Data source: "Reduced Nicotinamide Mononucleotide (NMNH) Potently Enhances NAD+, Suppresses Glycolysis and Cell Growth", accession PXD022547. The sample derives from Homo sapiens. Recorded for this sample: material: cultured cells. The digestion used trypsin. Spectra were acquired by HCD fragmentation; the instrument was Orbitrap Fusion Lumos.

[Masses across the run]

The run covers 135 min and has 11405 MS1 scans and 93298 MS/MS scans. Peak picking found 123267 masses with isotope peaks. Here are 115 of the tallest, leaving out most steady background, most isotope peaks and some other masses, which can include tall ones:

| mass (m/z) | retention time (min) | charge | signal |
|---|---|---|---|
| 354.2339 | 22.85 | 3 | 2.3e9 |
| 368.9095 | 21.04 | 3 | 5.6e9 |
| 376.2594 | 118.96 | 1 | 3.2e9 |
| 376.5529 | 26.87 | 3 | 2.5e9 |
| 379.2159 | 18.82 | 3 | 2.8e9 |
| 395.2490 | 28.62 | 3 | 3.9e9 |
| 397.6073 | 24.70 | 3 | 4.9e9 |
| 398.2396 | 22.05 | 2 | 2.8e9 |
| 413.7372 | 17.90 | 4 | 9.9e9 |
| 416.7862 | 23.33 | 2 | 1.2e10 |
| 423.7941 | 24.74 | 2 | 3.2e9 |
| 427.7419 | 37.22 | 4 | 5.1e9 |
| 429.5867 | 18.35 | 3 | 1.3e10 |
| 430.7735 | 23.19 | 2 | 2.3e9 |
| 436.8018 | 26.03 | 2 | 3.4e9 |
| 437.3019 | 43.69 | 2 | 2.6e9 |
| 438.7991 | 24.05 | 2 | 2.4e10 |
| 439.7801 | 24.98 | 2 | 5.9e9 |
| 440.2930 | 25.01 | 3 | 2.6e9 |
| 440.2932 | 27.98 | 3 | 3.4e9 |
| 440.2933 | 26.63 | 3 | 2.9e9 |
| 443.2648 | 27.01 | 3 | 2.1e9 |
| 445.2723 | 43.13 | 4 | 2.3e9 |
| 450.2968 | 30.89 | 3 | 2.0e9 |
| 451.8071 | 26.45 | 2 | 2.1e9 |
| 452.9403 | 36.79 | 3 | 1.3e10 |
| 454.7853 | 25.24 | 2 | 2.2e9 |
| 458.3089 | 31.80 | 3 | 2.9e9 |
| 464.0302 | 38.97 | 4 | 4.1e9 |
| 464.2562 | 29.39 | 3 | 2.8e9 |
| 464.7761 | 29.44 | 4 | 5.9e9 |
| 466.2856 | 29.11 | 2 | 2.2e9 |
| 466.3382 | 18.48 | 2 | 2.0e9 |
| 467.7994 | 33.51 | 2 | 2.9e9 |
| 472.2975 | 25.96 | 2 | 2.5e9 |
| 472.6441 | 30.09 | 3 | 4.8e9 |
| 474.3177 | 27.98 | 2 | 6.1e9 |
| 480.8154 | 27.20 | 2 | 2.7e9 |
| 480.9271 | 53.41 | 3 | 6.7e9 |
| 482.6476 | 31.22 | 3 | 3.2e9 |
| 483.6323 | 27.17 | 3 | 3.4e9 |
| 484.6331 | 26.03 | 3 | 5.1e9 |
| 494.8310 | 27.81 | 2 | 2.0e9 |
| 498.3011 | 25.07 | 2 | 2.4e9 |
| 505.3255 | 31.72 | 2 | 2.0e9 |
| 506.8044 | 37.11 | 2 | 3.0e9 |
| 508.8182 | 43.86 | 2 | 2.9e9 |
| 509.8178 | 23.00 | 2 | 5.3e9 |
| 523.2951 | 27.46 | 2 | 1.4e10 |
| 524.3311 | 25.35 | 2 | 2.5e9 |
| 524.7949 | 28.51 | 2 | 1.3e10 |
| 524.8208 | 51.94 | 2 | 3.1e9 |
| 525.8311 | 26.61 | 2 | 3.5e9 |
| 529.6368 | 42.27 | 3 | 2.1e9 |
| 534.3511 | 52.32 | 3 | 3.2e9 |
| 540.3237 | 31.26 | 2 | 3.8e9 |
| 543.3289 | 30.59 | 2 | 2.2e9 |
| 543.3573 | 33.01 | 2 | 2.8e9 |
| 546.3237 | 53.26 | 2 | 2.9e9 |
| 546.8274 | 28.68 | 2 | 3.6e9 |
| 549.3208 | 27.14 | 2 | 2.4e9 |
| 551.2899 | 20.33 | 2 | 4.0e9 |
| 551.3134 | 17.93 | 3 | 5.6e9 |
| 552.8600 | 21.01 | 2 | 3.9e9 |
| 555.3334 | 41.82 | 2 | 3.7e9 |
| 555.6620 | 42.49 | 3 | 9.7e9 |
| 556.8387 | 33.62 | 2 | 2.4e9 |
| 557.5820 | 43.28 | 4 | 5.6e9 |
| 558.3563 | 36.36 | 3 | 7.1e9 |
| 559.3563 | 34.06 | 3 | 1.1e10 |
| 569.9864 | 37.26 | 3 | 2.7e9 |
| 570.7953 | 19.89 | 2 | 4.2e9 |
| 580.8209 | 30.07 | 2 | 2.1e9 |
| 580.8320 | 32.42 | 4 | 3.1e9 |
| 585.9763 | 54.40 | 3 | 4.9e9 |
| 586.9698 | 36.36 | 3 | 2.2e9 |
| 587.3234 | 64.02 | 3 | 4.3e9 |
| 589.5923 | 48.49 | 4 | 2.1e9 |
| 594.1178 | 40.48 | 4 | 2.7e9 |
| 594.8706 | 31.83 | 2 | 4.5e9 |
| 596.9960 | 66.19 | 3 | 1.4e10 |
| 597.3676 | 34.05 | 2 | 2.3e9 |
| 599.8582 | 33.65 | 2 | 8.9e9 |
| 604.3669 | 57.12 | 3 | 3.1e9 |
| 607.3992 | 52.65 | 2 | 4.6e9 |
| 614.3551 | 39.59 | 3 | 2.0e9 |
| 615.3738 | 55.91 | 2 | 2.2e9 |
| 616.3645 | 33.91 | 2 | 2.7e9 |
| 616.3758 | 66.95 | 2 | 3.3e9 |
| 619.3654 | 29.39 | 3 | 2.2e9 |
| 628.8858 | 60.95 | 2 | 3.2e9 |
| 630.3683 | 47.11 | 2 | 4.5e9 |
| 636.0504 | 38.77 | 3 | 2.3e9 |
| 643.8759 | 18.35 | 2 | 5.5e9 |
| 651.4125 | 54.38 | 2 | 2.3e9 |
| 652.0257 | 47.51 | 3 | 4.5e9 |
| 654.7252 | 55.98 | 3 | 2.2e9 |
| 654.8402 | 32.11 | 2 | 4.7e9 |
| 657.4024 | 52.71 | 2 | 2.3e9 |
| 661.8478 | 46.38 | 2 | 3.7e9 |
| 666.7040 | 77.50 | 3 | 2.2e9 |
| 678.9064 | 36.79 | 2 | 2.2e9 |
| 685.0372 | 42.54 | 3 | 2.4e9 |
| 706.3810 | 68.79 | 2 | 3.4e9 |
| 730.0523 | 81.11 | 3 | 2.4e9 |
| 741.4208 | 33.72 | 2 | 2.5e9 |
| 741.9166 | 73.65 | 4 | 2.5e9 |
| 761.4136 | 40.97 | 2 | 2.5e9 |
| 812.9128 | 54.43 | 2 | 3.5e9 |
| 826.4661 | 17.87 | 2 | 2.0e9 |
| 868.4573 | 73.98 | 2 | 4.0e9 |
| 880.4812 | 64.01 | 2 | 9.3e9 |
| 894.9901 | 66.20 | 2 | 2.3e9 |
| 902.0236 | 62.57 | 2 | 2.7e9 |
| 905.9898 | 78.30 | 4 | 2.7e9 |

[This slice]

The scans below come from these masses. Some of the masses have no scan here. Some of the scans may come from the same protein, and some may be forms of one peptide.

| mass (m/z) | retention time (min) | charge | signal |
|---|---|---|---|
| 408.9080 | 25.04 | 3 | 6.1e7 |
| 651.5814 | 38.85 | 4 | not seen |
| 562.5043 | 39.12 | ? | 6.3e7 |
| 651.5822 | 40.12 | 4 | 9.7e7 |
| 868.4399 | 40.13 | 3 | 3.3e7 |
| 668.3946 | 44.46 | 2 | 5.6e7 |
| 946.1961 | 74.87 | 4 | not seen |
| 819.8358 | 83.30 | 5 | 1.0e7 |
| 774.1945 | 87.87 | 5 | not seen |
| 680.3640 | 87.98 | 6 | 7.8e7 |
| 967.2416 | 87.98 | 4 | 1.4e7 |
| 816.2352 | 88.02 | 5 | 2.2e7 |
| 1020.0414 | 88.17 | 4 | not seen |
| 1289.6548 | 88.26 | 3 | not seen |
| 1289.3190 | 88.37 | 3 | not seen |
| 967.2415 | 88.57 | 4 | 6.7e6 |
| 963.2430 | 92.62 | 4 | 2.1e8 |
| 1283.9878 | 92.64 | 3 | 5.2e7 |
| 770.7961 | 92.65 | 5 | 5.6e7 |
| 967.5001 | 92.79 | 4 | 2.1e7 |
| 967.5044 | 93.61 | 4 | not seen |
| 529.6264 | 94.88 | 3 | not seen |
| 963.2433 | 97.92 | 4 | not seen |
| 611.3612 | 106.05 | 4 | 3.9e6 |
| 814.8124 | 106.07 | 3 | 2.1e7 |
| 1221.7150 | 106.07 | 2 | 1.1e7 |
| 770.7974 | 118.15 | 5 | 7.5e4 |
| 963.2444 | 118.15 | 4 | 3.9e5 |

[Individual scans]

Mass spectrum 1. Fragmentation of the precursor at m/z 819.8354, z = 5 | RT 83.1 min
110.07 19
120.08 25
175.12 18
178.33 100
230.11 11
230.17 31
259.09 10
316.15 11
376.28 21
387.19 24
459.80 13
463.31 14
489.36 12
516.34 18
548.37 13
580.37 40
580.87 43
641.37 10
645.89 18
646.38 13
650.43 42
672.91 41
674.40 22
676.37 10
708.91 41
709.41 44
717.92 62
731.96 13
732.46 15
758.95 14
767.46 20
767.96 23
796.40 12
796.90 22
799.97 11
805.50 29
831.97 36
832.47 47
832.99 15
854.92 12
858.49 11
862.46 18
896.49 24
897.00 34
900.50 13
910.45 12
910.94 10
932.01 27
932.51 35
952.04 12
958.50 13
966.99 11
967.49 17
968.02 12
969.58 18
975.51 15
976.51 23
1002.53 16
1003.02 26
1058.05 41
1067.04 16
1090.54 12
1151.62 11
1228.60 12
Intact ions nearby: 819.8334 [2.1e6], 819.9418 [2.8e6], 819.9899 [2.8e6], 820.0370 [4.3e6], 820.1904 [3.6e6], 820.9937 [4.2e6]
Interpreted peaks:
- 717.92: b9++
- 832.47: b11++ isotope
- 709.41: b9-NH3++
- 580.87: b6++ isotope
- 708.91: b9-H2O++
- 1058.05: y18-NH3++
- 580.37: b6++
- 831.97: b11++
- 932.51: b13++ isotope
- 897.00: b12++ isotope
- 230.17: whole tag
- 805.50: b3
- 932.01: b13++
- 896.49: b12++
- 976.51: y8 isotope
- 767.96: b10++ isotope
- 796.90: y13++ isotope
- 674.40: b8++
- 767.46: b10++
- 110.07: immonium H
- 516.34: b5++
- 175.12: y1
- 645.89: b7++
- 967.49: y16++ isotope
- 975.51: y8
- 958.50: y8-NH3
- 459.80: b4++
- 1090.54: y9
- 796.40: y13++
- 910.45: y15++
- 966.99: y16++
- 316.15: int SVE
- 676.37: y5
Top candidate: (tmt)-K(tmt)M(ox)ALIQMGSVEEAVQALIDLHNHDLGENHHLR picked at isotope +2 [98%]

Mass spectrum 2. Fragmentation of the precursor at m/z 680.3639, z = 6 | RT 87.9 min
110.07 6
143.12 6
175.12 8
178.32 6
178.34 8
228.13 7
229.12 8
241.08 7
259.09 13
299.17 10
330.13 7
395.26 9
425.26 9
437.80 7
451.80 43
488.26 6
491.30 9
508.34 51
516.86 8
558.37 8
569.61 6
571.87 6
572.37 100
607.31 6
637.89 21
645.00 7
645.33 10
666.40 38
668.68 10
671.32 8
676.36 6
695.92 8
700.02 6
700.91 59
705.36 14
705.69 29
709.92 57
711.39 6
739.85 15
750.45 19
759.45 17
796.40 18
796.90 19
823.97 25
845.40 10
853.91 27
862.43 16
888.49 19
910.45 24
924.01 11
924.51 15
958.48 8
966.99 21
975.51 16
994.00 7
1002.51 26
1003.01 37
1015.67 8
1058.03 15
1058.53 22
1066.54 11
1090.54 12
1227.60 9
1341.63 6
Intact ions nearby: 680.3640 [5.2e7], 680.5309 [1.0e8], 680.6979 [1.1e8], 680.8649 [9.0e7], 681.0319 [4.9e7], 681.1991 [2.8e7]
Interpreted peaks:
- 572.37: b6++
- 700.91: b9-H2O++
- 709.92: b9++
- 508.34: b5++
- 451.80: b4++
- 666.40: b8++
- 1003.01: y17++ isotope
- 853.91: y14++
- 1002.51: y17++
- 823.97: b11++
- 910.45: y15++
- 1058.53: y18-NH3++ isotope
- 966.99: y16++
- 637.89: b7++
- 888.49: b12++
- 750.45: b10-H2O++
- 796.90: y13++ isotope
- 796.40: y13++
- 759.45: b10++
- 975.51: y8
- 862.43: y7
- 739.85: y12++
- 1058.03: y18-NH3++
- 924.51: b13++ isotope
- 259.09: int EE
- 1090.54: y9
- 924.01: b13++
- 1066.54: y18++
- 845.40: y7-NH3
- 668.68: y17+++
- 299.17: int AVQ
- 645.33: y16+++ isotope
- 425.26: y3
- 395.26: b3++
- 1227.60: y10
- 958.48: y8-NH3
- 175.12: y1
- 1015.67: b5
- 671.32: y11++
- 229.12: int VE
- 330.13: int EEA
- 645.00: y16+++
- 228.13: int VQ
- 241.08: int EE-H2O
- 994.00: y17-NH3++
- 1341.63: y11
- 676.36: y5
- 607.31: y15+++
- 569.61: y14+++
- 488.26: y8++
- 110.07: immonium H
Top candidate: (tmt)-K(tmt)MALIQMGSVEEAVQALIDLHNHDLGENHHLR [99%]

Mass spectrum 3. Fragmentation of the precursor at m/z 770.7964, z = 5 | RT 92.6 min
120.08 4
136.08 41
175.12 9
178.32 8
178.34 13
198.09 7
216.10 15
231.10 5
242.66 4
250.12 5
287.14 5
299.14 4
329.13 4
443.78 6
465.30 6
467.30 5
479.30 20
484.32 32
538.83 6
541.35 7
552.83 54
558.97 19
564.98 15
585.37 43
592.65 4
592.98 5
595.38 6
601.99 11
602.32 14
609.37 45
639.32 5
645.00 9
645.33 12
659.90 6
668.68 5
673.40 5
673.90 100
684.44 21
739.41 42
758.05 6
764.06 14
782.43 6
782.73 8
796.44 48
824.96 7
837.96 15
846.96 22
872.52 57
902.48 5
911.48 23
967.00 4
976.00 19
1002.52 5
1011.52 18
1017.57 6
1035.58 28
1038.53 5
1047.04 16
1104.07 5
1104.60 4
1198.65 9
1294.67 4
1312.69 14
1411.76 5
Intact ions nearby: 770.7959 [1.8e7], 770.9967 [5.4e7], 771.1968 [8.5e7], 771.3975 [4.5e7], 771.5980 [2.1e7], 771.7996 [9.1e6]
Interpreted peaks:
- 673.90: b8++
- 872.52: y8
- 552.83: b6++
- 796.44: b10++
- 609.37: b7++
- 585.37: y5
- 739.41: b9++
- 136.08: immonium Y
- 484.32: y4
- 1035.58: y9
- 911.48: b12++
- 846.96: b11++
- 684.44: y6
- 479.30: b5++
- 976.00: b13++
- 1011.52: b14++
- 1047.04: b15++
- 837.96: b11-H2O++
- 216.10: int NT
- 1312.69: y11
- 1198.65: y10
- 175.12: y1
- 198.09: int NT-H2O
- 1017.57: y9-H2O
- 443.78: b4++
- 1038.53: b15-NH3++
- 467.30: y4-NH3
- 1002.52: b14-H2O++
- 902.48: b12-H2O++
- 1411.76: y12
- 287.14: int ANT
- 231.10: int TE
- 1104.07: b16++
- 967.00: b13-H2O++
- 1294.67: y11-H2O
- 242.66: y4++
- 120.08: immonium F
Top candidate: (tmt)-GK(tmt)NQAFIEMNTEEAANTMVNYYTSVTPVLR [99%]

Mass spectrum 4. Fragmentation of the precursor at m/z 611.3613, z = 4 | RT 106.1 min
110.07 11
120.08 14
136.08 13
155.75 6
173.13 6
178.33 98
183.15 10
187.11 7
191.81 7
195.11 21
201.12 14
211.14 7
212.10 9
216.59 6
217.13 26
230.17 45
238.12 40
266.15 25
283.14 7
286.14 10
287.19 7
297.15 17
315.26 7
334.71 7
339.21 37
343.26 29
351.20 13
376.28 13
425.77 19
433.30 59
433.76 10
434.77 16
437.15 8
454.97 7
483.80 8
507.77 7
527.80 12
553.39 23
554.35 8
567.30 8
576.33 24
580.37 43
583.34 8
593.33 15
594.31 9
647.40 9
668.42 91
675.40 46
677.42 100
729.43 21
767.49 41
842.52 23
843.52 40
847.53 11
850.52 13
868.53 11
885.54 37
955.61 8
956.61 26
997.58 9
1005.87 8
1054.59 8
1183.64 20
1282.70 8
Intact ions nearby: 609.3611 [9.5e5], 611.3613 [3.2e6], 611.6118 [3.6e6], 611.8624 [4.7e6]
Interpreted peaks:
- 677.42: y4
- 668.42: b4
- 433.30: y2
- 230.17: whole tag
- 580.37: y3
- 767.49: b5
- 339.21: y4++
- 343.26: b1
- 553.39: b3
- 1183.64: b9
- 120.08: immonium F
- 201.12: int VT
- 376.28: y1
- 850.52: b6-H2O
- 847.53: y6
- 868.53: b6
- 183.15: int PI-CO
- 286.14: int GEV
- 997.58: b7
- 1282.70: b10
- 1054.59: b8
- 211.14: int PI
- 315.26: a1
- 173.13: int VT-CO
Top candidate: (tmt)-LPIDVTEGEVISLGLPFGK(tmt) [99%]

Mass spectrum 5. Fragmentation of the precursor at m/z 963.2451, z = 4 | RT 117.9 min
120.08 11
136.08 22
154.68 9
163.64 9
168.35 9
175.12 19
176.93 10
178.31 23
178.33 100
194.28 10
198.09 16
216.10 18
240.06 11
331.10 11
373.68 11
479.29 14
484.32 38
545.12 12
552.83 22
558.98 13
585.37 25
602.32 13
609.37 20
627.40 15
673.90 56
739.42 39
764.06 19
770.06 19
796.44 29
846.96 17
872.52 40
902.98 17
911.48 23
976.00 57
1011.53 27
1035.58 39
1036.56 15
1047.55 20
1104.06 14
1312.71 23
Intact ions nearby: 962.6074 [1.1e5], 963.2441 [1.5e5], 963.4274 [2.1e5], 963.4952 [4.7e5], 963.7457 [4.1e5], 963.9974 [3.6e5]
Same neutral mass as scan 3, at another charge, but 25 min later. Shared peaks include scan 3's b14++, b16++, y1, y4, y5, y8, y9 and y11.
Interpreted peaks:
- 976.00: b13++
- 673.90: b8++
- 872.52: y8
- 1035.58: y9
- 739.42: b9++
- 484.32: y4
- 796.44: b10++
- 1011.53: b14++
- 585.37: y5
- 1312.71: y11
- 911.48: b12++
- 136.08: immonium Y
- 552.83: b6++
- 609.37: b7++
- 175.12: y1
- 216.10: int NT
- 846.96: b11++
- 902.98: b12-NH3++
- 198.09: int NT-H2O
- 1104.06: b16++
- 479.29: b5++
- 120.08: immonium F
Top candidate: (tmt)-GK(tmt)NQAFIEMNTEEAANTMVNYYTSVTPVLR [99%]

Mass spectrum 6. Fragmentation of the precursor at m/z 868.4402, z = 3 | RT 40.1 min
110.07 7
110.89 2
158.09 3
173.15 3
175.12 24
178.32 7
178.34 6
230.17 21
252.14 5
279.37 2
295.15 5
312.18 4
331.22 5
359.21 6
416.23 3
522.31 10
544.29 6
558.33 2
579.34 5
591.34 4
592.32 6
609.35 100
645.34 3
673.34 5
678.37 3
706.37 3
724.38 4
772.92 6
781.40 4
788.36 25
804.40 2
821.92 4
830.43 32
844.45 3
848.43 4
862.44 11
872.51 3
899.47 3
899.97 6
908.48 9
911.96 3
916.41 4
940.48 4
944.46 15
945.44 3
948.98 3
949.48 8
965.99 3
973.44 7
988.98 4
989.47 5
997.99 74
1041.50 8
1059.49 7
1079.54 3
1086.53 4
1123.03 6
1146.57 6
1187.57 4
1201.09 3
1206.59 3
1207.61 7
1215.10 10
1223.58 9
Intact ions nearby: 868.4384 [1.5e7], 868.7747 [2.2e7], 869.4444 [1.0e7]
Interpreted peaks:
- 609.35: y5
- 997.99: b14++
- 830.43: b11++
- 788.36: b5
- 175.12: y1
- 230.17: whole tag
- 944.46: y8
- 862.44: parent-H2O+++
- 1215.10: b18++
- 522.31: y4
- 908.48: y14++
- 1041.50: b15++
- 110.07: immonium H
- 973.44: b7
- 1059.49: y9
- 899.97: y14-NH3++
- 772.92: b10++
- 544.29: b3
- 1146.57: b17++
- 359.21: b1
- 592.32: y5-NH3
- 295.15: y2-NH3
- 331.22: a1
- 989.47: b14-NH3++
- 673.34: b4
- 1187.57: b9
- 724.38: y6
- 988.98: b14-H2O++
- 1086.53: b8
- 821.92: b11-NH3++
- 781.40: y7
- 940.48: b13++
- 591.34: y5-H2O
- 911.96: b12++
- 945.44: a7
- 965.99: y15++
- 645.34: a4
- 844.45: y13++
- 158.09: y1-NH3
- 899.47: y14-H2O++
- 706.37: y6-H2O
- 416.23: b2
- 1206.59: b18-NH3++
Top candidate: (tmt)-EGQEDQGLTK(tmt)DYGN(deam)SPLHR [99%]

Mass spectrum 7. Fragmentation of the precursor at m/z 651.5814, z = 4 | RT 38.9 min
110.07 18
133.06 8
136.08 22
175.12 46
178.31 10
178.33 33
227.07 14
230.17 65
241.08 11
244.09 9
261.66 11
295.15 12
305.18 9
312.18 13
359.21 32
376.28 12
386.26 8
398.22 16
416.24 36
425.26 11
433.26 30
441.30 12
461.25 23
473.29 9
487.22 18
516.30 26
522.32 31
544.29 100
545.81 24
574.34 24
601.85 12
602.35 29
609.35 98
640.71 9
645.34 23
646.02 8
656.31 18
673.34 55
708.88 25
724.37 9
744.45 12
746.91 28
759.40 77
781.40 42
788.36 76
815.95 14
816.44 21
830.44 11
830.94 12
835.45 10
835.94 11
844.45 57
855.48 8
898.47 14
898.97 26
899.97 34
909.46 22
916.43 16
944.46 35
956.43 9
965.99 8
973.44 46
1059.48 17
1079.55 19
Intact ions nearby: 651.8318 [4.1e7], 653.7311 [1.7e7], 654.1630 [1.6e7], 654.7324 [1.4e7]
The same neutral mass as scan 6, in a different charge state. The peaks in common include scan 6's y4, y5, y6, y7, y8, y9, y13++ and y15++.
Interpreted peaks:
- 544.29: b3
- 609.35: y5
- 759.40: y11++
- 788.36: b5
- 230.17: whole tag
- 844.45: y13++
- 673.34: b4
- 175.12: y1
- 973.44: b7
- 781.40: y7
- 416.24: b2
- 944.46: y8
- 899.97: y14-NH3++
- 359.21: b1
- 522.32: y4
- 516.30: a3
- 708.88: y10++
- 574.34: int TK(tmt)D
- 645.34: a4
- 136.08: immonium Y
- 816.44: y12++ isotope
- 110.07: immonium H
- 656.31: b4-NH3
- 1059.48: y9
- 916.43: b6
- 398.22: b2-H2O
- 815.95: y12++
- 312.18: y2
- 295.15: y2-NH3
- 830.94: b11++ isotope
- 425.26: y3
- 830.44: b11++
- 261.66: y4++
- 835.94: y13-NH3++
- 835.45: y13-H2O++
- 724.37: y6
- 305.18: y5++
- 473.29: int K(tmt)D
- 244.09: int DQ
- 965.99: y15++
Top candidate: (tmt)-EGQEDQGLTK(tmt)DYGN(deam)SPLHR [99%]

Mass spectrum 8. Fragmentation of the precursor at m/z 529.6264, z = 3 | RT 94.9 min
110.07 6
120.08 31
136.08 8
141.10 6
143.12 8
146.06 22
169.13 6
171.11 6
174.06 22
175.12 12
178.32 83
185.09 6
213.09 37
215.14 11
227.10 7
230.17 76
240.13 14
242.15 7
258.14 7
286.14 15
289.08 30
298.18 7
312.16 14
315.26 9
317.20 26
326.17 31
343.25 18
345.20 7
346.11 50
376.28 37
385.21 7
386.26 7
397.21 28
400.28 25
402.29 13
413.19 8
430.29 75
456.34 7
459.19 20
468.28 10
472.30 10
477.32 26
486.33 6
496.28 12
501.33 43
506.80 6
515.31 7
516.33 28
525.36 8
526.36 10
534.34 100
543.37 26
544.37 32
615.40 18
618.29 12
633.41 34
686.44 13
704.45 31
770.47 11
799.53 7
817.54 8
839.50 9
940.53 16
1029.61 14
Interpreted peaks:
- 534.34: y3
- 230.17: whole tag
- 346.11: b3
- 376.28: y1
- 633.41: y4
- 704.45: y5
- 326.17: int PDI
- 289.08: b2
- 397.21: int PDIA
- 516.33: y3-H2O
- 477.32: y2
- 146.06: a1
- 174.06: b1
- 459.19: b4
- 615.40: y4-H2O
- 286.14: int DGI
- 312.16: int VPD
- 1029.61: y8
- 240.13: int VGT-H2O
- 686.44: y5-H2O
- 496.28: int PDIAV
- 817.54: y6
- 258.14: int VGT
- 515.31: y8++
- 385.21: int DGIV
Top candidate: (ac)-MDGIVPDIAVGTK(tmt) [99%]

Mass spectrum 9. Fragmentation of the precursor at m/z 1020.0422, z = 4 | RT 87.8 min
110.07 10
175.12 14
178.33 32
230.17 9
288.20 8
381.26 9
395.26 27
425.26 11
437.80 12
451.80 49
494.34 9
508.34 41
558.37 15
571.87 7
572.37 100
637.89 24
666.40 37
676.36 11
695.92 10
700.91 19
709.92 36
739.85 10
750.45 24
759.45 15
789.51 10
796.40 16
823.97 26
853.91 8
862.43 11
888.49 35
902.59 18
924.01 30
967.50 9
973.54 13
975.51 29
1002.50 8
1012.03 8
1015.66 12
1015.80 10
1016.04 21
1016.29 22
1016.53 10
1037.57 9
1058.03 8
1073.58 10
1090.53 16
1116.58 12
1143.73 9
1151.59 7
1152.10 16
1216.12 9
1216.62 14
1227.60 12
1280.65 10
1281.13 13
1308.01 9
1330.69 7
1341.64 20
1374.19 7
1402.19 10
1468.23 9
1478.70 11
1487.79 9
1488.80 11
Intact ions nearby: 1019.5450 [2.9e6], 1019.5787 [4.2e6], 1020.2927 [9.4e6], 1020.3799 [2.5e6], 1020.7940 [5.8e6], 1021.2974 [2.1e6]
Same neutral mass as scan 2, at another charge and at about the same time. Shared peaks include that scan's y8, y9, y10, y11, y12++, y13++, y14++ and y17++.
Interpreted peaks:
- 572.37: b6++
- 451.80: b4++
- 508.34: b5++
- 666.40: b8++
- 709.92: b9++
- 888.49: b12++
- 924.01: b13++
- 975.51: y8
- 395.26: b3++
- 823.97: b11++
- 637.89: b7++
- 750.45: b10-H2O++
- 1341.64: y11
- 700.91: b9-H2O++
- 902.59: b4
- 796.40: y13++
- 1090.53: y9
- 1152.10: y20++ isotope
- 759.45: b10++
- 1216.62: y21++ isotope
- 175.12: y1
- 973.54: b14++
- 1227.60: y10
- 1015.66: b5
- 676.36: y5
- 425.26: y3
- 862.43: y7
- 1478.70: y12
- 739.85: y12++
- 789.51: b3
- 1402.19: y25++
- 110.07: immonium H
- 230.17: whole tag
- 1037.57: b15++
- 1143.73: b6
- 1216.12: y21++
- 1002.50: y17++
- 853.91: y14++
- 1058.03: y18-NH3++
- 288.20: y2
- 1151.59: y20++
Top candidate: (tmt)-K(tmt)MALIQMGSVEEAVQALIDLHNHDLGENHHLR [99%]

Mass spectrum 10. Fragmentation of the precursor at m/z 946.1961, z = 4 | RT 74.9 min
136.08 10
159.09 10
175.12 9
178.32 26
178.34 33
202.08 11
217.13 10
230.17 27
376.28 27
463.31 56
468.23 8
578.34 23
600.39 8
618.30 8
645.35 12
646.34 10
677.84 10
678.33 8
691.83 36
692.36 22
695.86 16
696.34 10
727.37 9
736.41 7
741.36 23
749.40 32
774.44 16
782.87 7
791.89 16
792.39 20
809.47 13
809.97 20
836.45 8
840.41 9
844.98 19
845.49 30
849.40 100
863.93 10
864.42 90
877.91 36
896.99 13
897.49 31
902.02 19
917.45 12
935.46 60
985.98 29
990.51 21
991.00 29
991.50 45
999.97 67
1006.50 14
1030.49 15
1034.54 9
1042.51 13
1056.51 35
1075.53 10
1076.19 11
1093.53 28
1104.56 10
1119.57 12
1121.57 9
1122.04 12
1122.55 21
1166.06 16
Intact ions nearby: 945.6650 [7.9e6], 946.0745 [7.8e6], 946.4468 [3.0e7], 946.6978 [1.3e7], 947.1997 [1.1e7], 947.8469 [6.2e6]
Interpreted peaks:
- 849.40: b13++
- 999.97: b16++
- 463.31: y2
- 877.91: b14++
- 691.83: b10++
- 1056.51: b17++
- 749.40: y5
- 376.28: y1
- 230.17: whole tag
- 578.34: y3
- 741.36: b11++
- 1122.55: b18++ isotope
- 792.39: b12++ isotope
- 791.89: b12++
- 1042.51: y19++
- 645.35: b4
- 917.45: y7-NH3
- 1122.04: b18++
- 1075.53: y9-NH3
- 1104.56: b8-NH3
- 1121.57: b8
- 1034.54: b7
- 840.41: b13-H2O++
Top candidate: (tmt)-RGSDELFSTC(cam)VTN(deam)GPFIMSSNSASAANGNDSK(tmt) picked at isotope +1 [85%]; something else [15%]

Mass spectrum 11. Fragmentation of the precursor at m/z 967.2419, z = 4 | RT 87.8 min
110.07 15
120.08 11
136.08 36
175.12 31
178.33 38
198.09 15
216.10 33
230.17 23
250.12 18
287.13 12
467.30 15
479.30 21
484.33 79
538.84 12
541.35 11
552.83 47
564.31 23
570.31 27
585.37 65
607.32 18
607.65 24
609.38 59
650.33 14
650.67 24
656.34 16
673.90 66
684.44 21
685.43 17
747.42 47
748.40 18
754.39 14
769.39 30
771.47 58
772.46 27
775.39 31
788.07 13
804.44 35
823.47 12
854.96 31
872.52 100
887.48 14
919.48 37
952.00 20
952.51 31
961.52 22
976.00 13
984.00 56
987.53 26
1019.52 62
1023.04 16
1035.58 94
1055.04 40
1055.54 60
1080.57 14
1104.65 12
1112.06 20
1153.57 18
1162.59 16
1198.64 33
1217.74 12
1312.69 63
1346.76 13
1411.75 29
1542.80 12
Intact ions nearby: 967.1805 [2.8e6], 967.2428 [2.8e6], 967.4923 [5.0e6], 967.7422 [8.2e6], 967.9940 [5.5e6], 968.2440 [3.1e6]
Relative to scan 5, this peptide measures about 15.99 Da heavier. Recurring here: that scan's b7++, b8++, y1, y4, y5, y8, y9 and y11. Moved by the same mass, divided by the ion's charge: scan 5's b9++ to 747.42, b10++ to 804.44, b11++ to 854.96, b12++ to 919.48, b13++ to 984.00.
Interpreted peaks:
- 872.52: y8
- 1035.58: y9
- 484.33: y4
- 673.90: b8++
- 585.37: y5
- 1312.69: y11
- 1019.52: b14++
- 1055.54: b15++ isotope
- 609.38: b7++
- 771.47: y7
- 984.00: b13++
- 747.42: b9++
- 552.83: b6++
- 1055.04: b15++
- 919.48: b12++
- 136.08: immonium Y
- 804.44: b10++
- 216.10: int NT
- 1198.64: y10
- 854.96: b11++
- 175.12: y1
- 1411.75: y12
- 230.17: whole tag
- 684.44: y6
- 479.30: b5++
- 1112.06: b16++
- 1153.57: b17-H2O++
- 1162.59: b17++
- 467.30: y4-NH3
- 198.09: int NT-H2O
- 287.13: int ANT
- 1542.80: y13
- 1217.74: b7
- 120.08: immonium F
Top candidate: (tmt)-GK(tmt)NQAFIEM(ox)NTEEAANTMVNYYTSVTPVLR [99%]

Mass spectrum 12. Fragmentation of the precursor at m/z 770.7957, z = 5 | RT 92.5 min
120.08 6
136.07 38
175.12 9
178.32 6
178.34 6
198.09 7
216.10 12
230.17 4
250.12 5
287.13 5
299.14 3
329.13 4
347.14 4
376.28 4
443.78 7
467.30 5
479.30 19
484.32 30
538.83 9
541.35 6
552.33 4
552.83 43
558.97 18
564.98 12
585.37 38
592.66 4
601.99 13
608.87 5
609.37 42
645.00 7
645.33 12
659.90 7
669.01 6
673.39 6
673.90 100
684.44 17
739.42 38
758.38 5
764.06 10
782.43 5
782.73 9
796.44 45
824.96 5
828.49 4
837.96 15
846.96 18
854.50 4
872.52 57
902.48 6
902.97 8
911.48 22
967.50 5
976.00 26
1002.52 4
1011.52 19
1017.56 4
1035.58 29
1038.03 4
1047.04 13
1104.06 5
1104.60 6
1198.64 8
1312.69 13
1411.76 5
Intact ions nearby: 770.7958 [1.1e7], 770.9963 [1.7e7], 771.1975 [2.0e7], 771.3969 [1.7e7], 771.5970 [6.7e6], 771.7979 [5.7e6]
The same precursor as scan 3 and at about the same time. Recurring here: that scan's y4, y5, y6, y8, y9, y10, y11 and y12.
Interpreted peaks:
- 673.90: b8++
- 872.52: y8
- 796.44: b10++
- 552.83: b6++
- 609.37: b7++
- 585.37: y5
- 739.42: b9++
- 136.07: immonium Y
- 484.32: y4
- 1035.58: y9
- 976.00: b13++
- 911.48: b12++
- 479.30: b5++
- 1011.52: b14++
- 846.96: b11++
- 684.44: y6
- 837.96: b11-H2O++
- 1312.69: y11
- 1047.04: b15++
- 216.10: int NT
- 175.12: y1
- 902.97: b12-NH3++
- 1198.64: y10
- 443.78: b4++
- 198.09: int NT-H2O
- 120.08: immonium F
- 902.48: b12-H2O++
- 1104.06: b16++
- 467.30: y4-NH3
- 287.13: int ANT
- 1411.76: y12
- 230.17: whole tag
- 329.13: int MNT-H2O
- 347.14: int MNT
- 1038.03: b15-H2O++
- 854.50: y8-H2O
- 1002.52: b14-H2O++
Top candidate: (tmt)-GK(tmt)NQAFIEMNTEEAANTMVNYYTSVTPVLR [99%]

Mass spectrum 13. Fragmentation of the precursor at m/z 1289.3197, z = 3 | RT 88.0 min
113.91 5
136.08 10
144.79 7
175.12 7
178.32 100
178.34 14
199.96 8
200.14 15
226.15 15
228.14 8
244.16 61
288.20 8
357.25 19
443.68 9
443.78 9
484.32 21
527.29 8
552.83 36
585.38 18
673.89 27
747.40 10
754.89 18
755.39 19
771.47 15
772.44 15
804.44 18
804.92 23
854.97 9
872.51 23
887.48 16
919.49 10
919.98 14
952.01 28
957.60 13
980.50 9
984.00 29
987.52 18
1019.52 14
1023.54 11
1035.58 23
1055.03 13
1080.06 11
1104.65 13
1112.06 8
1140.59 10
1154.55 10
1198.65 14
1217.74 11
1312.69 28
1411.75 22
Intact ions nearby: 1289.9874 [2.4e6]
The same neutral mass as scan 11, in a different charge state and at about the same time. Shared peaks include scan 11's y4, y5, y7, y8, y9, y10, y11 and y12.
Interpreted peaks:
- 552.83: b6++
- 984.00: b13++
- 1312.69: y11
- 673.89: b8++
- 872.51: y8
- 1035.58: y9
- 1411.75: y12
- 484.32: y4
- 804.44: b10++
- 585.38: y5
- 771.47: y7
- 1019.52: b14++
- 1198.65: y10
- 957.60: b5
- 1104.65: b6
- 1055.03: b15++
- 1217.74: b7
- 136.08: immonium Y
- 919.49: b12++
- 747.40: b9++
- 854.97: b11++
- 443.78: b4++
- 288.20: y2
- 1112.06: b16++
- 175.12: y1
Top candidate: (tmt)-GK(tmt)NQAFIEM(ox)NTEEAANTMVNYYTSVTPVLR [99%]

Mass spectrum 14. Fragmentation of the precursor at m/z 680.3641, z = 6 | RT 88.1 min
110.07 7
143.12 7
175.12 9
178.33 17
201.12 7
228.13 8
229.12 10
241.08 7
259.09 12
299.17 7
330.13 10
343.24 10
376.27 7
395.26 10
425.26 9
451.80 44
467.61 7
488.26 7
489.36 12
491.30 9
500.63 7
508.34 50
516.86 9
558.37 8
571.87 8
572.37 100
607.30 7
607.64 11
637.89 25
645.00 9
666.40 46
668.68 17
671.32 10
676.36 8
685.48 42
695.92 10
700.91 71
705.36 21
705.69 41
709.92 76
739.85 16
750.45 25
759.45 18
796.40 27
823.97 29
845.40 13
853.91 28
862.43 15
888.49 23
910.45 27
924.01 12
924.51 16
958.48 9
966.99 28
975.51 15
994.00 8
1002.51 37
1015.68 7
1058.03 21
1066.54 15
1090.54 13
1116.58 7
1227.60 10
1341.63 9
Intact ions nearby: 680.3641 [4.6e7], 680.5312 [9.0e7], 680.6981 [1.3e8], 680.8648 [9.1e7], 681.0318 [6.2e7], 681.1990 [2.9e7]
Same precursor as scan 2 and at about the same time. Shared peaks include that scan's y14++, y15++, y15+++, y16++, y16+++, y17++, y17+++ and y18++.
Interpreted peaks:
- 572.37: b6++
- 709.92: b9++
- 700.91: b9-H2O++
- 508.34: b5++
- 666.40: b8++
- 451.80: b4++
- 1002.51: y17++
- 823.97: b11++
- 853.91: y14++
- 966.99: y16++
- 910.45: y15++
- 796.40: y13++
- 750.45: b10-H2O++
- 637.89: b7++
- 888.49: b12++
- 1058.03: y18-NH3++
- 759.45: b10++
- 668.68: y17+++
- 924.51: b13++ isotope
- 739.85: y12++
- 975.51: y8
- 862.43: y7
- 1066.54: y18++
- 845.40: y7-NH3
- 1090.54: y9
- 259.09: int EE
- 924.01: b13++
- 607.64: y15+++ isotope
- 395.26: b3++
- 229.12: int VE
- 671.32: y11++
- 330.13: int EEA
- 1227.60: y10
- 645.00: y16+++
- 175.12: y1
- 1341.63: y11
- 425.26: y3
- 958.48: y8-NH3
- 676.36: y5
- 228.13: int VQ
- 994.00: y17-NH3++
- 241.08: int EE-H2O
- 1015.68: b5
- 299.17: int AVQ
- 607.30: y15+++
- 110.07: immonium H
- 488.26: y8++
- 201.12: int VE-CO
Top candidate: (tmt)-K(tmt)MALIQMGSVEEAVQALIDLHNHDLGENHHLR [99%]

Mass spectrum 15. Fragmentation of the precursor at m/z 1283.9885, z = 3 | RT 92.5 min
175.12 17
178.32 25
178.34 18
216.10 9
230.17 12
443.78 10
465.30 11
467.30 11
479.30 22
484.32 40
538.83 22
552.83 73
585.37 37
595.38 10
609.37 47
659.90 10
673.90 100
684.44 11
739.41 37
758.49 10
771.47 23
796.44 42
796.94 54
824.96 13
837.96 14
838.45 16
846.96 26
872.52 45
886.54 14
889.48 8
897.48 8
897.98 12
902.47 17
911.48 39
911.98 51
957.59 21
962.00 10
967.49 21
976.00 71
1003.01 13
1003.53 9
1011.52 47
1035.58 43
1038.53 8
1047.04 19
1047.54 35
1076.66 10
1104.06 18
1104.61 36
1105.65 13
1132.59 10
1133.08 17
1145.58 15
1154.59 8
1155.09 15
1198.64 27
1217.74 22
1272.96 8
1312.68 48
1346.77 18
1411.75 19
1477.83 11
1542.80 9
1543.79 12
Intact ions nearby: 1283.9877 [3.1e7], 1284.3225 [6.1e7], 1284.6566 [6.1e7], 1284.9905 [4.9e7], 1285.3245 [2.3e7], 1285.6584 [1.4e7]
The same neutral mass as scan 12, in a different charge state and at about the same time. Shared peaks include that scan's y4, y5, y6, y8, y9, y10, y11 and y12.
Interpreted peaks:
- 673.90: b8++
- 552.83: b6++
- 976.00: b13++
- 796.94: b10++ isotope
- 911.98: b12++ isotope
- 1312.68: y11
- 1011.52: b14++
- 609.37: b7++
- 872.52: y8
- 1035.58: y9
- 796.44: b10++
- 484.32: y4
- 911.48: b12++
- 585.37: y5
- 739.41: b9++
- 1047.54: b15++ isotope
- 1198.64: y10
- 846.96: b11++
- 771.47: y7
- 479.30: b5++
- 1217.74: b7
- 957.59: b5
- 967.49: b13-NH3++
- 1047.04: b15++
- 1411.75: y12
- 1346.77: b8
- 1104.06: b16++
- 902.47: b12-H2O++
- 175.12: y1
- 838.45: b11-NH3++
- 1155.09: b17++ isotope
- 1145.58: b17-H2O++
- 837.96: b11-H2O++
- 886.54: b4
- 1003.01: b14-NH3++
- 230.17: whole tag
- 467.30: y4-NH3
- 1477.83: b9
- 684.44: y6
- 758.49: b3
- 443.78: b4++
- 1542.80: y13
- 216.10: int NT
- 1154.59: b17++
- 1038.53: b15-NH3++
Top candidate: (tmt)-GK(tmt)NQAFIEMNTEEAANTMVNYYTSVTPVLR [99%]

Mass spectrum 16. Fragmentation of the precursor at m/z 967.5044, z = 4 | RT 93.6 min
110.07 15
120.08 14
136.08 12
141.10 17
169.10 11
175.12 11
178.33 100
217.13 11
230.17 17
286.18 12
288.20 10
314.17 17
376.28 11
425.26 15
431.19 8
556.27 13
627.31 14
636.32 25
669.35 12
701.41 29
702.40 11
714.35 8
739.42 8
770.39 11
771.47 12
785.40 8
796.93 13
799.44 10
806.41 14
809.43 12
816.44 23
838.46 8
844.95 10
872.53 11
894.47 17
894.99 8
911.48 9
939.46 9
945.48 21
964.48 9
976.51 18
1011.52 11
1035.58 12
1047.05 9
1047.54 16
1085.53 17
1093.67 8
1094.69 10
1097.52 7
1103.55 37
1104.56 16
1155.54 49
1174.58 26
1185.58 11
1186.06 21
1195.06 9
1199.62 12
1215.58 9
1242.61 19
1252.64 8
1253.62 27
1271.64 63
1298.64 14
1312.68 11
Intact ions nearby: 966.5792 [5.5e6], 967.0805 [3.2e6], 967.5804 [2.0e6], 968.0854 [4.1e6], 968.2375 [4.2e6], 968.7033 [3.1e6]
Interpreted peaks:
- 1186.06: y21-H2O++
- 230.17: whole tag
- 120.08: immonium F
- 136.08: immonium Y
- 1035.58: y9
- 771.47: y7
- 1312.68: y11
- 872.53: y8
- 175.12: y1
- 1011.52: b14++
- 288.20: y2
- 1195.06: y21++
- 911.48: b12++
- 1047.05: b15++
- 739.42: b9++
- 838.46: b11-NH3++
Top candidate: (tmt)-GK(tmt)NQAFIEMNTEEAANTM(ox)VNYYTSVTPVLR picked at isotope +1 [60%]; (tmt)-GK(tmt)NQAFIEMNTEEAAN(deam)TM(ox)VNYYTSVTPVLR [10%]; (tmt)-GK(tmt)NQAFIEMN(deam)TEEAANTM(ox)VNYYTSVTPVLR [5%]; something else [25%]
Deamidation and a 13C precursor both add about 1 Da.

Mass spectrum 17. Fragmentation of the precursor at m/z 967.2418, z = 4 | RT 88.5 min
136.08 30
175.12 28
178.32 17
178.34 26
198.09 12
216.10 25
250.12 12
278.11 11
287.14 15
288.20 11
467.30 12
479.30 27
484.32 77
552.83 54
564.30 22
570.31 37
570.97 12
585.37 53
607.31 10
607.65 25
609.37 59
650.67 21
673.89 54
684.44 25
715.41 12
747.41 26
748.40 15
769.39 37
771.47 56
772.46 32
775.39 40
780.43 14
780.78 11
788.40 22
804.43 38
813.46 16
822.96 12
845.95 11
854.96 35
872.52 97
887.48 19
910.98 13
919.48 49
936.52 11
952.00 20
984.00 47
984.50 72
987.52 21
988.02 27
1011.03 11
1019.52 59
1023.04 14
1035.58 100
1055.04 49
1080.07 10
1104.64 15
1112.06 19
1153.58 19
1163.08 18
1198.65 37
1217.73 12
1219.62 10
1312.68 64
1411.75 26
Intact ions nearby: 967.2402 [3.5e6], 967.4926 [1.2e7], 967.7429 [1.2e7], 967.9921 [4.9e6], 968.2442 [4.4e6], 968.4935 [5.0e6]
Same precursor as scan 11. Recurring here: that scan's y5, y6, y7, y8, y9, y10, y11 and y12.
Interpreted peaks:
- 1035.58: y9
- 872.52: y8
- 484.32: y4
- 984.50: b13++ isotope
- 1312.68: y11
- 1019.52: b14++
- 609.37: b7++
- 771.47: y7
- 673.89: b8++
- 552.83: b6++
- 585.37: y5
- 919.48: b12++
- 1055.04: b15++
- 984.00: b13++
- 804.43: b10++
- 1198.65: y10
- 854.96: b11++
- 136.08: immonium Y
- 175.12: y1
- 479.30: b5++
- 747.41: b9++
- 1411.75: y12
- 216.10: int NT
- 684.44: y6
- 1153.58: b17-H2O++
- 1112.06: b16++
- 287.14: int ANT
- 467.30: y4-NH3
- 1217.73: b7
- 198.09: int NT-H2O
- 250.12: int NY-CO
- 845.95: b11-H2O++
- 278.11: int NY
- 288.20: y2
Top candidate: (tmt)-GK(tmt)NQAFIEM(ox)NTEEAANTMVNYYTSVTPVLR [99%]

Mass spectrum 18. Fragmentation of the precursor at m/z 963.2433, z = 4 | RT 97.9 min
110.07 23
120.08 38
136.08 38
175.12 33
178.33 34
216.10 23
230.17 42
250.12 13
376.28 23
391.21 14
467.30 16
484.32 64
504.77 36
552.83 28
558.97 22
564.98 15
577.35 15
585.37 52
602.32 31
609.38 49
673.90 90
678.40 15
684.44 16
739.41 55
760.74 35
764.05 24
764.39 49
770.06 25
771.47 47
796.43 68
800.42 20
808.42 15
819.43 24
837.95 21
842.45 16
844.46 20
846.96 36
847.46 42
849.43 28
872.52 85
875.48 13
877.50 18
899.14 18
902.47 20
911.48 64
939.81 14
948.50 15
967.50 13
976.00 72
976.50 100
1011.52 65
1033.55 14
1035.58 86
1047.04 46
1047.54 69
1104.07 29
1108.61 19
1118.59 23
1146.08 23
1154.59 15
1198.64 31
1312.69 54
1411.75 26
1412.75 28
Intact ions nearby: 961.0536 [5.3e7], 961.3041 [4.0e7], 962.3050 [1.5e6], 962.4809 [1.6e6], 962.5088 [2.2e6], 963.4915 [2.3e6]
The same neutral mass as scan 15, at another charge, but 5 min later. Shared peaks include scan 15's y5, y6, y7, y8, y9, y10, y11 and y12.
Interpreted peaks:
- 976.50: b13++ isotope
- 673.90: b8++
- 1035.58: y9
- 872.52: y8
- 976.00: b13++
- 1047.54: b15++ isotope
- 796.43: b10++
- 1011.52: b14++
- 911.48: b12++
- 484.32: y4
- 739.41: b9++
- 1312.69: y11
- 585.37: y5
- 609.38: b7++
- 771.47: y7
- 1047.04: b15++
- 230.17: whole tag
- 847.46: b11++ isotope
- 120.08: immonium F
- 136.08: immonium Y
- 846.96: b11++
- 175.12: y1
- 1198.64: y10
- 1104.07: b16++
- 552.83: b6++
- 1412.75: y12 isotope
- 1411.75: y12
- 1146.08: b17-NH3++
- 216.10: int NT
- 837.95: b11-H2O++
- 902.47: b12-H2O++
- 467.30: y4-NH3
- 684.44: y6
- 1154.59: b17++
- 967.50: b13-NH3++
Top candidate: (tmt)-GK(tmt)NQAFIEMNTEEAANTMVNYYTSVTPVLR [99%]

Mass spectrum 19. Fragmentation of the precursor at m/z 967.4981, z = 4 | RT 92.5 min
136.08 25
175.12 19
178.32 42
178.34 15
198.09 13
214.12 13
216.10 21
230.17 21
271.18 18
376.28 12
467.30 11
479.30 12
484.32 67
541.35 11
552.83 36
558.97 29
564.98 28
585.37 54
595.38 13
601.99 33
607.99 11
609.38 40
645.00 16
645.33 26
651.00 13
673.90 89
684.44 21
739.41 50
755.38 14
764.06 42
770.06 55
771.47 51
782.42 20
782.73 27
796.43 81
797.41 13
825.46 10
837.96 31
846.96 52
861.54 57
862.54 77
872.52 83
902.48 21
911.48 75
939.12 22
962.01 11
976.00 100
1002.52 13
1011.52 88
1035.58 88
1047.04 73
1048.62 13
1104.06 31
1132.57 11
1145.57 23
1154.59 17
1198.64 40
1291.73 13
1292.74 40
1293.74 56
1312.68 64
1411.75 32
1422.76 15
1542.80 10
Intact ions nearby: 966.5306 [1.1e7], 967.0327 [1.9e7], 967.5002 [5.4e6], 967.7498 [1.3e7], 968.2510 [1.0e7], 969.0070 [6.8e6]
Interpreted peaks:
- 976.00: b13++
- 673.90: b8++
- 1035.58: y9
- 1011.52: b14++
- 872.52: y8
- 796.43: b10++
- 911.48: b12++
- 1047.04: b15++
- 484.32: y4
- 1312.68: y11
- 585.37: y5
- 846.96: b11++
- 771.47: y7
- 739.41: b9++
- 609.38: b7++
- 1198.64: y10
- 552.83: b6++
- 1411.75: y12
- 837.96: b11-H2O++
- 1104.06: b16++
- 136.08: immonium Y
- 1145.57: b17-H2O++
- 230.17: whole tag
- 684.44: y6
- 902.48: b12-H2O++
- 216.10: int NT
- 175.12: y1
- 271.18: y2-NH3
- 1154.59: b17++
- 214.12: int VN
- 1002.52: b14-H2O++
- 198.09: int NT-H2O
- 479.30: b5++
- 467.30: y4-NH3
Top candidate: (tmt)-GK(tmt)NQAFIEMNTEEAANTM(ox)VNYYTSVTPVLR picked at isotope +1 [90%]

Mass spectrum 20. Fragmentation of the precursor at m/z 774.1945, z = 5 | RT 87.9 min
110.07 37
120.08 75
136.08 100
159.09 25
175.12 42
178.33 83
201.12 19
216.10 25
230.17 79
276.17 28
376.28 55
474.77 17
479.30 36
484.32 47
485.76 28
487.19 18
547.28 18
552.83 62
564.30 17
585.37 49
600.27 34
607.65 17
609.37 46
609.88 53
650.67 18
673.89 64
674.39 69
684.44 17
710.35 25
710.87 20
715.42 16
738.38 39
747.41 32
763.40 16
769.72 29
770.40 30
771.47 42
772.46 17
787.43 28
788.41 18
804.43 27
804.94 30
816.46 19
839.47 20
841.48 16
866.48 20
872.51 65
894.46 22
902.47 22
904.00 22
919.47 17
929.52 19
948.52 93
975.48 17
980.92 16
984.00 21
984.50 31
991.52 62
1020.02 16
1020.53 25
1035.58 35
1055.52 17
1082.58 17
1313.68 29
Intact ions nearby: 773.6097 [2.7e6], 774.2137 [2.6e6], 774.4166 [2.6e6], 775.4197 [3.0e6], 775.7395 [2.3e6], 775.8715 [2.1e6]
Interpreted peaks:
- 136.08: immonium Y
- 230.17: whole tag
- 120.08: immonium F
- 674.39: b8++ isotope
- 872.51: y8
- 673.89: b8++
- 552.83: b6++
- 609.88: b7++ isotope
- 585.37: y5
- 484.32: y4
- 609.37: b7++
- 771.47: y7
- 175.12: y1
- 479.30: b5++
- 1035.58: y9
- 747.41: b9++
- 984.50: b13++ isotope
- 804.94: b10++ isotope
- 770.40: parent-H2O^5
- 804.43: b10++
- 984.00: b13++
- 919.47: b12++
- 684.44: y6
- 975.48: b13-NH3++
- 763.40: y13-NH3++
Top candidate: (tmt)-GK(tmt)NQAFIEM(ox)NTEEAANTMVNYYTSVTPVLR picked at isotope +1 [80%]; (tmt)-GK(tmt)NQAFIEM(ox)NTEEAANTMVN(deam)YYTSVTPVLR [15%]; (tmt)-GK(tmt)NQAFIEM(ox)NTEEAAN(deam)TMVNYYTSVTPVLR [5%]
Deamidation and a 13C precursor both add about 1 Da.

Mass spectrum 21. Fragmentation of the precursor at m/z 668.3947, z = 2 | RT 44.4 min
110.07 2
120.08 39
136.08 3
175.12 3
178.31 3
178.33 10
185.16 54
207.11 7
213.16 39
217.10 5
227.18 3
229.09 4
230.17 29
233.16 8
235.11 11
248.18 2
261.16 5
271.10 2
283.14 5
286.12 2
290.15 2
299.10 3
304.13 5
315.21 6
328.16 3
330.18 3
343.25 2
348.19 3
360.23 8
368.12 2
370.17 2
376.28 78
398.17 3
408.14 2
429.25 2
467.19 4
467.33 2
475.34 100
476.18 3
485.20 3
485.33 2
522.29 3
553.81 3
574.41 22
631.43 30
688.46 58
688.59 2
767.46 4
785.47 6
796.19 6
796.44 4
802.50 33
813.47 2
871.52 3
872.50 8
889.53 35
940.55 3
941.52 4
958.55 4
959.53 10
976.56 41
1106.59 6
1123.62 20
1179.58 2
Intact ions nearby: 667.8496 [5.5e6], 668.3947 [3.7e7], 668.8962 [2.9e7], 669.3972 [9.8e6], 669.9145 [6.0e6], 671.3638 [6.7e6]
Interpreted peaks:
- 475.34: y2
- 376.28: y1
- 688.46: y5
- 185.16: a2
- 976.56: y8
- 120.08: immonium F
- 213.16: b2
- 889.53: y7
- 802.50: y6
- 631.43: y4
- 230.17: whole tag
- 574.41: y3
- 1123.62: y9
- 235.11: int FS
- 959.53: y8-NH3
- 233.16: int LF-CO
- 872.50: y7-NH3
- 360.23: b3
- 207.11: int FS-CO
- 785.47: y6-NH3
- 1106.59: y9-NH3
- 217.10: int FS-H2O
- 261.16: int LF
- 229.09: int NGG
- 958.55: y8-H2O
- 871.52: y7-H2O
- 330.18: int LFS-H2O
- 348.19: int LFS
- 328.16: int NGGV
- 553.81: y9-NH3++
- 429.25: b4-H2O
Top candidate: VLFSSNGGVVK(tmt) [99%]

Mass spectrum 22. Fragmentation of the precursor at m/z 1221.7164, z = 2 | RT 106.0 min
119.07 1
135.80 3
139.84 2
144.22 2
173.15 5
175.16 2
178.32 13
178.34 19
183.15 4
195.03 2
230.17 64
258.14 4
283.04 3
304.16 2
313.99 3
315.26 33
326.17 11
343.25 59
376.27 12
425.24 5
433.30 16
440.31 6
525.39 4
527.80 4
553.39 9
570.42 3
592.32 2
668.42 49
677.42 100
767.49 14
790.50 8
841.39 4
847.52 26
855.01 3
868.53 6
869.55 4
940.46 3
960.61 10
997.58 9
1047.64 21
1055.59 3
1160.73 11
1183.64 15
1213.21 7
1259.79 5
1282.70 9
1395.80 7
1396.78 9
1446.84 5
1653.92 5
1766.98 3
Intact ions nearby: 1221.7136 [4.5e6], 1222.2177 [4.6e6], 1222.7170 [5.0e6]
Same neutral mass as scan 4, in a different charge state and at about the same time. The peaks in common include scan 4's b6, b7, b9, b10, y1, y2, y4 and y6.
Interpreted peaks:
- 677.42: y4
- 230.17: whole tag
- 343.25: b1
- 668.42: b4
- 315.26: a1
- 847.52: y6
- 1047.64: y8
- 433.30: y2
- 1183.64: b9
- 767.49: b5
- 376.27: y1
- 326.17: int PID
- 1160.73: y9
- 960.61: y7
- 553.39: b3
- 1282.70: b10
- 997.58: b7
- 790.50: y5
- 1213.21: parent-NH3++
- 1395.80: b11
- 868.53: b6
- 440.31: b2
- 1259.79: y10
- 425.24: int PIDV
- 525.39: a3
- 258.14: int SLG
Top candidate: (tmt)-LPIDVTEGEVISLGLPFGK(tmt) [99%]

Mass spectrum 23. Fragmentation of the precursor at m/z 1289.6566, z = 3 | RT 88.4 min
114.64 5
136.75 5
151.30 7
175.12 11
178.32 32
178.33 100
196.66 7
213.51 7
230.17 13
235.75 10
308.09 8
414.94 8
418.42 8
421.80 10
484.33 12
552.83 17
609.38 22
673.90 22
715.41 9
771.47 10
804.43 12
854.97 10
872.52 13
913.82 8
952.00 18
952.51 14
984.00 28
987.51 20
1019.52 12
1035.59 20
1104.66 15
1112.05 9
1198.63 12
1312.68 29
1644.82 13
Interpreted peaks:
- 1312.68: y11
- 984.00: b13++
- 609.38: b7++
- 673.90: b8++
- 1035.59: y9
- 552.83: b6++
- 1104.66: b6
- 872.52: y8
- 230.17: whole tag
- 1198.63: y10
- 1019.52: b14++
- 804.43: b10++
- 484.33: y4
- 175.12: y1
- 771.47: y7
- 854.97: b11++
- 1112.05: b16++
Top candidate: (tmt)-GK(tmt)NQAFIEM(ox)NTEEAANTMVNYYTSVTPVLR picked at isotope +1 [98%]

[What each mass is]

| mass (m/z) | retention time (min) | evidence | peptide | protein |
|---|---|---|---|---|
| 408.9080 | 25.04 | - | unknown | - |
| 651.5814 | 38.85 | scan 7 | (tmt)-EGQEDQGLTK(tmt)DYGN(deam)SPLHR | PTBP1 |
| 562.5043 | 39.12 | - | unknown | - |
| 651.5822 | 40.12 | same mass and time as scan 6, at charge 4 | (tmt)-EGQEDQGLTK(tmt)DYGN(deam)SPLHR | PTBP1 |
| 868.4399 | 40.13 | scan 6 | (tmt)-EGQEDQGLTK(tmt)DYGN(deam)SPLHR | PTBP1 |
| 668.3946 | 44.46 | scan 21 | VLFSSNGGVVK(tmt) | PTBP1 |
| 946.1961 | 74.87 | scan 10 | (tmt)-RGSDELFSTC(cam)VTN(deam)GPFIMSSNSASAANGNDSK(tmt) picked at isotope +1 | PTBP1 |
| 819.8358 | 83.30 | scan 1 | (tmt)-K(tmt)M(ox)ALIQMGSVEEAVQALIDLHNHDLGENHHLR picked at isotope +2 | PTBP1 |
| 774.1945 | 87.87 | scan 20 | (tmt)-GK(tmt)NQAFIEM(ox)NTEEAANTMVNYYTSVTPVLR picked at isotope +1 (uncertain) | PTBP1 |
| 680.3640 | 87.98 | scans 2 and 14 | (tmt)-K(tmt)MALIQMGSVEEAVQALIDLHNHDLGENHHLR | PTBP1 |
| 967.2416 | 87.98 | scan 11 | (tmt)-GK(tmt)NQAFIEM(ox)NTEEAANTMVNYYTSVTPVLR | PTBP1 |
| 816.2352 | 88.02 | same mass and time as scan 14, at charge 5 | (tmt)-K(tmt)MALIQMGSVEEAVQALIDLHNHDLGENHHLR | PTBP1 |
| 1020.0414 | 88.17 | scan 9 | (tmt)-K(tmt)MALIQMGSVEEAVQALIDLHNHDLGENHHLR | PTBP1 |
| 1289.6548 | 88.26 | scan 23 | (tmt)-GK(tmt)NQAFIEM(ox)NTEEAANTMVNYYTSVTPVLR picked at isotope +1 | PTBP1 |
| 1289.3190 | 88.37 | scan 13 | (tmt)-GK(tmt)NQAFIEM(ox)NTEEAANTMVNYYTSVTPVLR | PTBP1 |
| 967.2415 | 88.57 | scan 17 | (tmt)-GK(tmt)NQAFIEM(ox)NTEEAANTMVNYYTSVTPVLR | PTBP1 |
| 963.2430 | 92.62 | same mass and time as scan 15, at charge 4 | (tmt)-GK(tmt)NQAFIEMNTEEAANTMVNYYTSVTPVLR | PTBP1 |
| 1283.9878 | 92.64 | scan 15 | (tmt)-GK(tmt)NQAFIEMNTEEAANTMVNYYTSVTPVLR | PTBP1 |
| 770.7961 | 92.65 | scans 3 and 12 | (tmt)-GK(tmt)NQAFIEMNTEEAANTMVNYYTSVTPVLR | PTBP1 |
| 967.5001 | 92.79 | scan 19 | (tmt)-GK(tmt)NQAFIEMNTEEAANTM(ox)VNYYTSVTPVLR picked at isotope +1 | PTBP1 |
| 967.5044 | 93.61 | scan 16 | (tmt)-GK(tmt)NQAFIEMNTEEAANTM(ox)VNYYTSVTPVLR picked at isotope +1 (uncertain) | PTBP1, if the peptide is right |
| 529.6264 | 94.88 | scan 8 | (ac)-MDGIVPDIAVGTK(tmt) | PTBP1 |
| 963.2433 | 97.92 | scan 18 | (tmt)-GK(tmt)NQAFIEMNTEEAANTMVNYYTSVTPVLR | PTBP1 |
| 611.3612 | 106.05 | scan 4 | (tmt)-LPIDVTEGEVISLGLPFGK(tmt) | PTBP1 |
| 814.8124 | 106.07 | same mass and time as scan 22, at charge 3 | (tmt)-LPIDVTEGEVISLGLPFGK(tmt) | PTBP1 |
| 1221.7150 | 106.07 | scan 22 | (tmt)-LPIDVTEGEVISLGLPFGK(tmt) | PTBP1 |
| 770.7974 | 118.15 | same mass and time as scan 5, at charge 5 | (tmt)-GK(tmt)NQAFIEMNTEEAANTMVNYYTSVTPVLR | PTBP1 |
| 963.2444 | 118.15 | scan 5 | (tmt)-GK(tmt)NQAFIEMNTEEAANTMVNYYTSVTPVLR | PTBP1 |

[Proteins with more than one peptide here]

- Scans 1, 2, 3, 4, 5, 6, 7, 8, 9, 10, 11, 12, 13, 14, 15, 17, 18, 19, 20, 21, 22 and 23: 7 peptides of Polypyrimidine tract-binding protein 1 (PTBP1, P26599). These scans cover residues 1-45, 66-84, 93-122, 445-463, 498-508 and 518-549 of its 557 residues. Scan 16 may belong here too.